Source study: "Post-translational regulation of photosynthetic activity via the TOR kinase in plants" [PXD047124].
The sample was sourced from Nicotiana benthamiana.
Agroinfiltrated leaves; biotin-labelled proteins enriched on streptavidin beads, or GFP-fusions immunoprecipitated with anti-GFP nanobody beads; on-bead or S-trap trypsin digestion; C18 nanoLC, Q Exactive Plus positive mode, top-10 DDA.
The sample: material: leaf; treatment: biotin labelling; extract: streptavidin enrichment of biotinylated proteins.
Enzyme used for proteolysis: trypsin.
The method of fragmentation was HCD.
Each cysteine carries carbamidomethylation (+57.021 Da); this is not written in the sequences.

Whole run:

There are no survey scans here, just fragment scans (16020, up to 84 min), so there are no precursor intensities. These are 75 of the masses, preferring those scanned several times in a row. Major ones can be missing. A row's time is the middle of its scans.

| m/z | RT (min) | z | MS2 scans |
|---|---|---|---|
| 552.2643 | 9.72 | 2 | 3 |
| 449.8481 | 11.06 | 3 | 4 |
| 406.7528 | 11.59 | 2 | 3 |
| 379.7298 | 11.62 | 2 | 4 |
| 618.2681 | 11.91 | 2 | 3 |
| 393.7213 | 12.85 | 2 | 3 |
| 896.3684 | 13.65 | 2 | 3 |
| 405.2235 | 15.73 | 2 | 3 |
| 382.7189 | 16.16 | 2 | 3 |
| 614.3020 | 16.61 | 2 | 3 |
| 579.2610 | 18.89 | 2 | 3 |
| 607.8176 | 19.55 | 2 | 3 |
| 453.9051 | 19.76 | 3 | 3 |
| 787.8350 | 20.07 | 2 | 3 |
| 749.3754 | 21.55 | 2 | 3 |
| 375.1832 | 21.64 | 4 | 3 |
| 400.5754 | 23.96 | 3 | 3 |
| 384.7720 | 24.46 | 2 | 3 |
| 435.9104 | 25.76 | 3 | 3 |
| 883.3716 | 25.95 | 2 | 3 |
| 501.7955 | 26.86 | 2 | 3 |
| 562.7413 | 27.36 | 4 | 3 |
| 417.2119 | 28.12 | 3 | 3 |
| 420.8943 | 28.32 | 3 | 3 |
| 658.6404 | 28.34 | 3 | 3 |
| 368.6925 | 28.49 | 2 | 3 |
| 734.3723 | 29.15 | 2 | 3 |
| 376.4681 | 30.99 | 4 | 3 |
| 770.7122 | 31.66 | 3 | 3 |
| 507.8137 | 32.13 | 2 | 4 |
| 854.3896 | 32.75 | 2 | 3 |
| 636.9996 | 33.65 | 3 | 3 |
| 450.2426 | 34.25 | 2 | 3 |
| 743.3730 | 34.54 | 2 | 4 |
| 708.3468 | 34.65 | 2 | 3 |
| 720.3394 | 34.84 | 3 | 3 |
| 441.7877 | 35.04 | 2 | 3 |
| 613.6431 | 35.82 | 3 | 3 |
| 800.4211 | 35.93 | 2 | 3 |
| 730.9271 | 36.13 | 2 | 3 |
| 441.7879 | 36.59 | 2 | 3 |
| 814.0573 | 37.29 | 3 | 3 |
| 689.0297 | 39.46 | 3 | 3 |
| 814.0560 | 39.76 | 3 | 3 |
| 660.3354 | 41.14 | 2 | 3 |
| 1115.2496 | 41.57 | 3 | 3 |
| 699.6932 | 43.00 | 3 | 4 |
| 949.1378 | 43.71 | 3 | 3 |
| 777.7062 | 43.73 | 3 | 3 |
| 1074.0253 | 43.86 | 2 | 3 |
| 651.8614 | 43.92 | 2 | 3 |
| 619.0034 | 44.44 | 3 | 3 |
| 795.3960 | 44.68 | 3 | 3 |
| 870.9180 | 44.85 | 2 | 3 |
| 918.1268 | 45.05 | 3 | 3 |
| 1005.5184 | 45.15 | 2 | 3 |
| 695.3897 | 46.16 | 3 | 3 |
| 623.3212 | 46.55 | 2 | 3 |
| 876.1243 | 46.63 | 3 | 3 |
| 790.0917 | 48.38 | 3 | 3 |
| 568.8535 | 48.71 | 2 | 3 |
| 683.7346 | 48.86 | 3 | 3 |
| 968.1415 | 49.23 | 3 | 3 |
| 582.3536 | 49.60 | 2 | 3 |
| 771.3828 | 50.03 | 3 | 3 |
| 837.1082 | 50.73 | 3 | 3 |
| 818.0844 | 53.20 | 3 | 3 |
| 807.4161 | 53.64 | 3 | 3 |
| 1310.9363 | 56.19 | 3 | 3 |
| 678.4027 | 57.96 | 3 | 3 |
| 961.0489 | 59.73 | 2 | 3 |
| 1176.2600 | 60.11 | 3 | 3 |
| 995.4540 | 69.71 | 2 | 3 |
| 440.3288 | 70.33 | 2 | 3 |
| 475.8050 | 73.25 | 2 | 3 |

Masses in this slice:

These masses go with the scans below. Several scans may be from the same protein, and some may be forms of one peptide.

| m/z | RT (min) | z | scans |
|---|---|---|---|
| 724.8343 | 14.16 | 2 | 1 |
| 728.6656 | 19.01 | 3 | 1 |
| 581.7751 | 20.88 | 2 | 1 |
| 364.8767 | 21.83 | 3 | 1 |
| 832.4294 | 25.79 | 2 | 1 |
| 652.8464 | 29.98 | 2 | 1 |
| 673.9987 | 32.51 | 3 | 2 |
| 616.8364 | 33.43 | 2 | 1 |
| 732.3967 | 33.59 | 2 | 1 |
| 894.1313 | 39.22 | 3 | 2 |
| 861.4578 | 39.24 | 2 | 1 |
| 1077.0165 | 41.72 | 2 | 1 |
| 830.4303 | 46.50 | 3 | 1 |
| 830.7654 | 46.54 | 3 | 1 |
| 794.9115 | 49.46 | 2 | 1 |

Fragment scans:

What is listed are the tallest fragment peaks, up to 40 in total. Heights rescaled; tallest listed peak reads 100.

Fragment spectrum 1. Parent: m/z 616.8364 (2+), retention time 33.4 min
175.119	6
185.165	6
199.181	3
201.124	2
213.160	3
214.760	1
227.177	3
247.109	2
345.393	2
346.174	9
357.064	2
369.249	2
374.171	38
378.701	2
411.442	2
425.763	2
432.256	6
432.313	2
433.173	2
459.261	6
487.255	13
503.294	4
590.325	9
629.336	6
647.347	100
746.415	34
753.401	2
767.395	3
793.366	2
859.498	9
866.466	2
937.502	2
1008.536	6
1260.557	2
Fragment annotation:
- 647.347: y7
- 374.171: b3
- 746.415: y8
- 487.255: b4
- 346.174: a3
- 590.325: y6
- 859.498: y9
- 459.261: a4
- 432.256: y4
- 175.119: y1
- 185.165: internal-VL-CO
- 629.336: y7-H2O
- 503.294: y5
- 213.160: internal-VL
- 247.109: a2
- 201.124: internal-TV
- 369.249: internal-VLVG
What it could be:
1) (-17.03)-QYVLVGSAGTVR, firm, 99%
From: a variant or close relative of Translocase of chloroplast 159, chloroplastic-like (LOC142161645, A0AC58TTH2, Nicotiana tabacum)

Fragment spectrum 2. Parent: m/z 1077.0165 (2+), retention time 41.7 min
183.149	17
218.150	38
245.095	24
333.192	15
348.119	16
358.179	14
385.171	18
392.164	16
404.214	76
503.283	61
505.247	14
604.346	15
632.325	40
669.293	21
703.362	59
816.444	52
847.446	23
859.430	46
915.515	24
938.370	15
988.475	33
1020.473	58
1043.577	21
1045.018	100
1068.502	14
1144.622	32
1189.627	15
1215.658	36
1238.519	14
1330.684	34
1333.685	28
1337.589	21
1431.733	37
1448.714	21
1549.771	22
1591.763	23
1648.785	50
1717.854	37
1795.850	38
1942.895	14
Fragment annotation:
- 1045.018: parent-CH4SO²⁺
- 404.214: y4
- 503.283: y5
- 703.362: y7
- 1020.473: y19²⁺
- 816.444: y8
- 1648.785: y16
- 632.325: y6
- 1795.850: y17
- 218.150: y2
- 1431.733: y14
- 1215.658: y12
- 1330.684: y13
- 988.475: y19-CH4SO²⁺
- 1144.622: y11
- 915.515: y9
- 245.095: internal-PM(+15.99)
- 1591.763: y15
- 1337.589: b12
- 1043.577: y10
- 183.149: a2
- 392.164: internal-PM(+15.99)F
- 938.370: b8
- 358.179: b3
- 1238.519: b11
- 505.247: b4
- 1068.502: parent-NH3²⁺
- 1942.895: y18
What it could be:
1) LPM(+15.99)FGCTDATQVLAEVGEAK, firm, 99%
From: Ribulose bisphosphate carboxylase small subunit, chloroplastic (LOC107771723, Q84QE5, Nicotiana tabacum)
Probable second peptide in the scan: YDSAPATDGSGTALGWTVAWK, 2+, precursor 1077.51. Ions: y2 333.192, y5 604.346, y7 847.446, y13 1333.685, y14 1448.714, y15 1549.771, y17 1717.854

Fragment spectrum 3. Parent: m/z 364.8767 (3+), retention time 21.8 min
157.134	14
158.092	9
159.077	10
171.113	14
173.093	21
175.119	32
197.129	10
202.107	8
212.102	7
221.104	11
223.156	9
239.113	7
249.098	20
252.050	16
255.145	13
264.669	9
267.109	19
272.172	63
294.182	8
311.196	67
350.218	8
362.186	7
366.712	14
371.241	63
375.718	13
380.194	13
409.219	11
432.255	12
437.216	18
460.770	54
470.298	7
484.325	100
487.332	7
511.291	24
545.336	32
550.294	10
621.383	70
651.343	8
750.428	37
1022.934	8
Fragment annotation:
- 484.325: y4
- 621.383: y5
- 311.196: y5²⁺
- 272.172: y2
- 371.241: y3
- 460.770: y8²⁺
- 750.428: y6
- 175.119: y1
- 511.291: y9²⁺
- 173.093: b2
- 249.098: internal-EH-H2O
- 267.109: internal-EH
- 437.216: internal-GLEH
- 366.712: y6-H2O²⁺
- 171.113: internal-GL
- 255.145: y2-NH3
- 375.718: y6²⁺
- 380.194: internal-LEH
- 432.255: y7²⁺
- 197.129: internal-VP
- 159.077: internal-TG
- 158.092: y1-NH3
- 350.218: internal-HIV
- 239.113: internal-EH-CO
- 212.102: b3-H2O
What it could be:
1) ATGLEHIVPR, firm, 99%
From: Xyloglucan galactosyltransferase KATAMARI1 homolog (LOC104234059, A0A1U7X133, Nicotiana sylvestris)

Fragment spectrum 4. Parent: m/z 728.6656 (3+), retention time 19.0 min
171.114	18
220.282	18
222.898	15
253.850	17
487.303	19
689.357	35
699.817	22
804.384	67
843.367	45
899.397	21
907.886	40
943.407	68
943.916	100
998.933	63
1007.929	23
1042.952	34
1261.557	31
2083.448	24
Fragment annotation:
- 943.916: y18²⁺ iso1
- 943.407: y18²⁺
- 804.384: y7
- 998.933: y19-NH3²⁺
- 843.367: y16²⁺
- 907.886: y17²⁺
- 689.357: y6
- 1042.952: y20²⁺
- 1261.557: y12
- 699.817: y13²⁺
- 899.397: y17-NH3²⁺
- 487.303: y4
- 171.114: b2
What it could be:
1) VAQAEASEHDDGGIDSDLQAR, firm, 99%
From: Vacuolar protein sorting-associated protein 2 homolog 1 (LOC104249556, A0A1U7YMG8, Nicotiana sylvestris)

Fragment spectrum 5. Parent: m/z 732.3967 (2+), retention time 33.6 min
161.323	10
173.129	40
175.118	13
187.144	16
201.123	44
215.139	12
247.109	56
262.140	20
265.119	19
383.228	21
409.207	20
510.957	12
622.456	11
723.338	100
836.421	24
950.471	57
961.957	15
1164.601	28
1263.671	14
Fragment annotation:
- 723.338: y7
- 950.471: y9
- 201.123: b2
- 173.129: a2
- 1164.601: y11
- 836.421: y8
- 383.228: b4-H2O
- 187.144: internal-TL-CO
- 1263.671: y12
- 175.118: y1
- 215.139: internal-TL
What it could be:
1) SIVTLNLPSYGSGR, good, 90%
From: Diacylglycerol kinase (LOC104213815, A0A1U7V5J8, Nicotiana sylvestris)

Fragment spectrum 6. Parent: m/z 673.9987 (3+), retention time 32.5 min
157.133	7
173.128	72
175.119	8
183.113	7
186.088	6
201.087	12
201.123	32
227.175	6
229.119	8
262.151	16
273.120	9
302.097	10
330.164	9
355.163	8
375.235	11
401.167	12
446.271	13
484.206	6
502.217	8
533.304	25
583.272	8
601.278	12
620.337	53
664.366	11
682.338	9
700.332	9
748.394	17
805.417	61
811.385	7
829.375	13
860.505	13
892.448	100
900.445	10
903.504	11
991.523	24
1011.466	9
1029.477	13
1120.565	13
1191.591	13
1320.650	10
Fragment annotation:
- 892.448: y9
- 173.128: a2
- 805.417: y8
- 620.337: y6
- 201.123: b2
- 533.304: y5
- 991.523: y10
- 748.394: y7
- 262.151: y2
- 1191.591: y12
- 1029.477: b10
- 446.271: y4
- 1120.565: y11
- 201.087: internal-EA
- 601.278: b6
- 401.167: internal-EGDV
- 375.235: y3
- 900.445: b9
- 302.097: internal-EGD
- 1320.650: y13
- 1011.466: b10-H2O
- 682.338: b7-H2O
- 273.120: internal-SGQ
- 330.164: b3
- 175.119: y1
- 229.119: internal-VE
- 583.272: b6-H2O
- 502.217: b5
- 183.113: b2-H2O
- 811.385: b8-H2O
- 186.088: internal-GQ
- 484.206: b5-H2O
What it could be:
1) SIEGDVVEAEVSGQSSAISR, firm, 99%
From: Translocase of chloroplast 159, chloroplastic-like (LOC142161645, A0AC58TTH2, Nicotiana tabacum)

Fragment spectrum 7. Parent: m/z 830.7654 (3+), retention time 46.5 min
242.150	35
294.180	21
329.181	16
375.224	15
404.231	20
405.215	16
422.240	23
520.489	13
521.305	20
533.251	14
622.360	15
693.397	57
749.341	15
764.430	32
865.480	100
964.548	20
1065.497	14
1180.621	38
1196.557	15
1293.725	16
Fragment annotation:
- 865.480: y8
- 693.397: y6
- 1180.621: y11
- 242.150: b2
- 764.430: y7
- 422.240: y3
- 294.180: y2
- 964.548: y9
- 521.305: y4
- 404.231: y3-H2O
- 1293.725: y12
- 405.215: y3-NH3
- 329.181: b3
- 622.360: y5
- 1196.557: b11
- 1065.497: b10-H2O
What it could be:
1) LQSNSYTTSTLLDTVTAATVQFK with an M+1 precursor, firm, 98%
From: Protein FREE1 (LOC107827556, A0A1S4D9Z5, Nicotiana tabacum)

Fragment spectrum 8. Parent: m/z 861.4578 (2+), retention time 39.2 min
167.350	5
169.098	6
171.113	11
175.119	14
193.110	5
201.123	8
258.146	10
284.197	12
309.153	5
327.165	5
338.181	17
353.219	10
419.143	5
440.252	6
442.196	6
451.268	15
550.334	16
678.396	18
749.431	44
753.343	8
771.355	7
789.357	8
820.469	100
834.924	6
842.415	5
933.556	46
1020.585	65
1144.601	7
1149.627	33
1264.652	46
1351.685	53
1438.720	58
Fragment annotation:
- 820.469: y7
- 1020.585: y9
- 1438.720: y13
- 1351.685: y12
- 1264.652: y11
- 933.556: y8
- 749.431: y6
- 1149.627: y10
- 678.396: y5
- 338.181: y2
- 550.334: y4
- 451.268: y3
- 175.119: y1
- 284.197: b3
- 171.113: b2
- 353.219: b4-H2O
- 258.146: internal-GLS
- 201.123: internal-LS
- 789.357: b8
- 771.355: b8-H2O
- 440.252: b5-H2O
- 419.143: internal-SSDE
What it could be:
1) LGLSSDESIAAQVLYR, firm, 99%
From: a variant or close relative of Translocase of chloroplast 159, chloroplastic-like (LOC142161645, A0AC58TTH2, Nicotiana tabacum)

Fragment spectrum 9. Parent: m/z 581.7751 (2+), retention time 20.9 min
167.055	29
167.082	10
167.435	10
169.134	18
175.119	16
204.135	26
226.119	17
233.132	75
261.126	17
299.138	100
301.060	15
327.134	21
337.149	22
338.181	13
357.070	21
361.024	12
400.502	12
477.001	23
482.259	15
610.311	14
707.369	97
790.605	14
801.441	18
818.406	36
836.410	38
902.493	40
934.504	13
Fragment annotation:
- 299.138: a2
- 707.369: y6
- 836.410: y7
- 818.406: y7-H2O
- 327.134: b2
- 226.119: internal-PQ
- 482.259: y4
- 610.311: y5
What it could be:
1) YYEPQFSTK, firm, 99%
From: Uncharacterized protein LOC104238174 (LOC104238174, A0A1U7XIS3, Nicotiana sylvestris)

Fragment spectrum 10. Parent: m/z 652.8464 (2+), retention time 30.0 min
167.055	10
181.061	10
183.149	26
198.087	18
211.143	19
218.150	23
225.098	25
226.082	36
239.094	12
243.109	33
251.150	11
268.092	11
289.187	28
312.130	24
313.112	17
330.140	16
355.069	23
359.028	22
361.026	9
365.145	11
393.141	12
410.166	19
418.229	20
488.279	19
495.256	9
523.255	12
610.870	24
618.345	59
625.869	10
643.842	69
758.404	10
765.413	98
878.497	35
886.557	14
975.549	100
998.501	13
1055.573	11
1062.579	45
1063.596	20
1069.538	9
Fragment annotation:
- 975.549: y9
- 765.413: y7
- 643.842: parent-H2O²⁺
- 618.345: y6
- 1062.579: y10
- 226.082: b2-NH3
- 878.497: y8
- 243.109: b2
- 289.187: y3
- 183.149: internal-PL-CO
- 225.098: b2-H2O
- 312.130: b3-H2O
- 218.150: y2
- 418.229: y4
- 488.279: y9²⁺
- 211.143: internal-PL
- 410.166: b4-NH3
- 313.112: b3-NH3
- 330.140: b3
- 998.501: b9-H2O
- 523.255: b5-NH3
- 1069.538: b10-H2O
What it could be:
1) QNSPLFSLEAAK, firm, 99%
From: Translocase of chloroplast 159, chloroplastic-like (LOC142161645, A0AC58TTH2, Nicotiana tabacum)

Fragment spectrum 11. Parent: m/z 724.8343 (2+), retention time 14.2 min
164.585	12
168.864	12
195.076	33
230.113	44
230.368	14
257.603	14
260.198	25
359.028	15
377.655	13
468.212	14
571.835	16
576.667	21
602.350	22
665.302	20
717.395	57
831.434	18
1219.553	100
Fragment annotation:
- 1219.553: y11
- 717.395: y6
- 230.113: b2
- 260.198: y2
- 665.302: y12-H2O²⁺
- 831.434: y7
What it could be:
1) TQGGCNNPCTVIK, good, 90%
From: Pathogenesis-related protein R major form (P13046, Nicotiana tabacum)

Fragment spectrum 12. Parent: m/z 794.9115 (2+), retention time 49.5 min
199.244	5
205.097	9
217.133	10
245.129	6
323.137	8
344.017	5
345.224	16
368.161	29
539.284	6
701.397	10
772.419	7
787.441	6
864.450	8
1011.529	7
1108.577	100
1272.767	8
Fragment annotation:
- 1108.577: y10
- 368.161: b3
- 345.224: y3
- 701.397: y7
- 217.133: internal-PF-CO
- 205.097: b2
- 864.450: y8
- 1011.529: y9
- 245.129: internal-PF
What it could be:
1) GFYIPFYAGLDIGR, firm, 99%
From: Xyloglucan galactosyltransferase KATAMARI1 homolog (LOC104234059, A0A1U7X133, Nicotiana sylvestris)

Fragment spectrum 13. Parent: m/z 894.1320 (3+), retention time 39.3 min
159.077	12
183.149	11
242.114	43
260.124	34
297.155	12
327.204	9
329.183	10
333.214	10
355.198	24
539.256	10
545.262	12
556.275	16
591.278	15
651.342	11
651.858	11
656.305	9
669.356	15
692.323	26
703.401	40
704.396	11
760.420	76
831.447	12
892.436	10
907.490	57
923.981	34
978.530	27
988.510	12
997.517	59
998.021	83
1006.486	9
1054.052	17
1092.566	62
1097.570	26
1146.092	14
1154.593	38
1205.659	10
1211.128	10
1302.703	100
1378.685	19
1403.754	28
Fragment annotation:
- 1302.703: y13
- 998.021: y19²⁺ iso1
- 760.420: y8
- 1092.566: y11
- 997.517: y19²⁺
- 907.490: y9
- 242.114: b3-H2O
- 703.401: y7
- 1154.593: y22²⁺
- 260.124: b3
- 923.981: y18²⁺
- 1403.754: y14
- 978.530: y10
- 1097.570: y21²⁺
- 355.198: b4-H2O
- 1378.685: b13
- 1054.052: y20²⁺
- 556.275: b6-H2O
- 669.356: b7-H2O
- 1146.092: y22-NH3²⁺
- 159.077: b2
- 988.510: y19-H2O²⁺
- 651.858: y13²⁺
- 333.214: y3
- 1211.128: y23²⁺
- 329.183: internal-TIN
- 1205.659: y12
- 327.204: internal-KTP
What it could be:
1) SATINSIFGEEKTPINAFGPATTSVK, firm, 99%
From: Translocase of chloroplast 159, chloroplastic-like (LOC142161645, A0AC58TTH2, Nicotiana tabacum)

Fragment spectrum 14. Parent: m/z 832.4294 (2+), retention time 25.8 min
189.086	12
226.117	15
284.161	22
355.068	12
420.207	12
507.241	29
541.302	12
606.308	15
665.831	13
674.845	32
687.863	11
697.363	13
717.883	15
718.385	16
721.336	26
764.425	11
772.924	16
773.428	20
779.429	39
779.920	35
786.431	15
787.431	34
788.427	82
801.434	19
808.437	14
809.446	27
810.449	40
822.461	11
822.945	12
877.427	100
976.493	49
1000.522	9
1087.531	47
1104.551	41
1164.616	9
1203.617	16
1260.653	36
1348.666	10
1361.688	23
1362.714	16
Fragment annotation:
- 877.427: y9
- 976.493: y10
- 1087.531: y11-NH3
- 1104.551: y11
- 787.431: b8 iso1
- 507.241: y5
- 721.336: y7
- 1361.688: y14
- 284.161: b3-H2O
- 1203.617: y12
- 786.431: b8
- 606.308: y6
- 420.207: y4
- 541.302: b6-H2O
- 189.086: b2
What it could be:
1) TSLTGVQVGVDVSGSEK with an M+1 precursor, firm, 99%
From: Amino acid permease 6-like (LOC107764904, A0AC58SQB2, Nicotiana tabacum)

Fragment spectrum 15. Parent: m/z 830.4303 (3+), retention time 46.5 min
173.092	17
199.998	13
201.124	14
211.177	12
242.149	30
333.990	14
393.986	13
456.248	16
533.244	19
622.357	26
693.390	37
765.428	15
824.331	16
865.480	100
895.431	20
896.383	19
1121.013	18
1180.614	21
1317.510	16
Fragment annotation:
- 865.480: y8
- 693.390: y6
- 242.149: b2
- 622.357: y5
- 1180.614: y11
- 895.431: b8
- 173.092: internal-TA
- 201.124: internal-TV
What it could be:
1) LQSNSYTTSTLLDTVTAATVQFK, good, 90%
From: Protein FREE1 (LOC107827556, A0A1S4D9Z5, Nicotiana tabacum)

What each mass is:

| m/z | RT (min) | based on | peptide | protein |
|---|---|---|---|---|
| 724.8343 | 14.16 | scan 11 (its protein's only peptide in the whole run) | TQGGCNNPCTVIK | Pathogenesis-related protein R major form (P13046) (rests on one peptide) |
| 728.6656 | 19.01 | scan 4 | VAQAEASEHDDGGIDSDLQAR | Vacuolar protein sorting-associated protein 2 homolog 1 (A0A1U7YMG8) |
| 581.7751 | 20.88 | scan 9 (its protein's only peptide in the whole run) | YYEPQFSTK | Uncharacterized protein LOC104238174 (A0A1U7XIS3) (rests on one peptide) |
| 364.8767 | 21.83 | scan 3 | ATGLEHIVPR | Xyloglucan galactosyltransferase KATAMARI1 homolog (A0A1U7X133) |
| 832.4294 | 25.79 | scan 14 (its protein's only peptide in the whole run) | TSLTGVQVGVDVSGSEK with an M+1 precursor | Amino acid permease 6-like (A0AC58SQB2) (rests on one peptide) |
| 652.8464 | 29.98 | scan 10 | QNSPLFSLEAAK | Translocase of chloroplast 159, chloroplastic-like (A0AC58TTH2) |
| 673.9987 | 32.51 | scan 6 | SIEGDVVEAEVSGQSSAISR | Translocase of chloroplast 159, chloroplastic-like (A0AC58TTH2) |
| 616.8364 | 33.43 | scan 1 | (-17.03)-QYVLVGSAGTVR | a variant or close relative of Translocase of chloroplast 159, chloroplastic-like (A0AC58TTH2) |
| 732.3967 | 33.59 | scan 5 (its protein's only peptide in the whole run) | SIVTLNLPSYGSGR | Diacylglycerol kinase (A0A1U7V5J8) (rests on one peptide) |
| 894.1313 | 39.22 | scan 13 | SATINSIFGEEKTPINAFGPATTSVK | Translocase of chloroplast 159, chloroplastic-like (A0AC58TTH2) |
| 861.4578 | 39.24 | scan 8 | LGLSSDESIAAQVLYR | a variant or close relative of Translocase of chloroplast 159, chloroplastic-like (A0AC58TTH2) |
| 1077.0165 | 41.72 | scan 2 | LPM(+15.99)FGCTDATQVLAEVGEAK | Ribulose bisphosphate carboxylase small subunit, chloroplastic (Q84QE5) |
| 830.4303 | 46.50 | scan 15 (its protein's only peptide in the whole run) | LQSNSYTTSTLLDTVTAATVQFK | Protein FREE1 (A0A1S4D9Z5) (rests on one peptide) |
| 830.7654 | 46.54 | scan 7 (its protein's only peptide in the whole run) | LQSNSYTTSTLLDTVTAATVQFK with an M+1 precursor | Protein FREE1 (A0A1S4D9Z5) (rests on one peptide) |
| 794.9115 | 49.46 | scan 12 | GFYIPFYAGLDIGR | Xyloglucan galactosyltransferase KATAMARI1 homolog (A0A1U7X133) |

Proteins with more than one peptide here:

- Scans 1, 6, 8, 10 and 13: 5 peptides of Translocase of chloroplast 159, chloroplastic-like (LOC142161645, A0AC58TTH2, Nicotiana tabacum) or of its close relatives.
- Scans 3 and 12: 2 peptides of Xyloglucan galactosyltransferase KATAMARI1 homolog (LOC104234059, A0A1U7X133, Nicotiana sylvestris). These scans cover residues 107-116 and 153-166 of its 470 residues.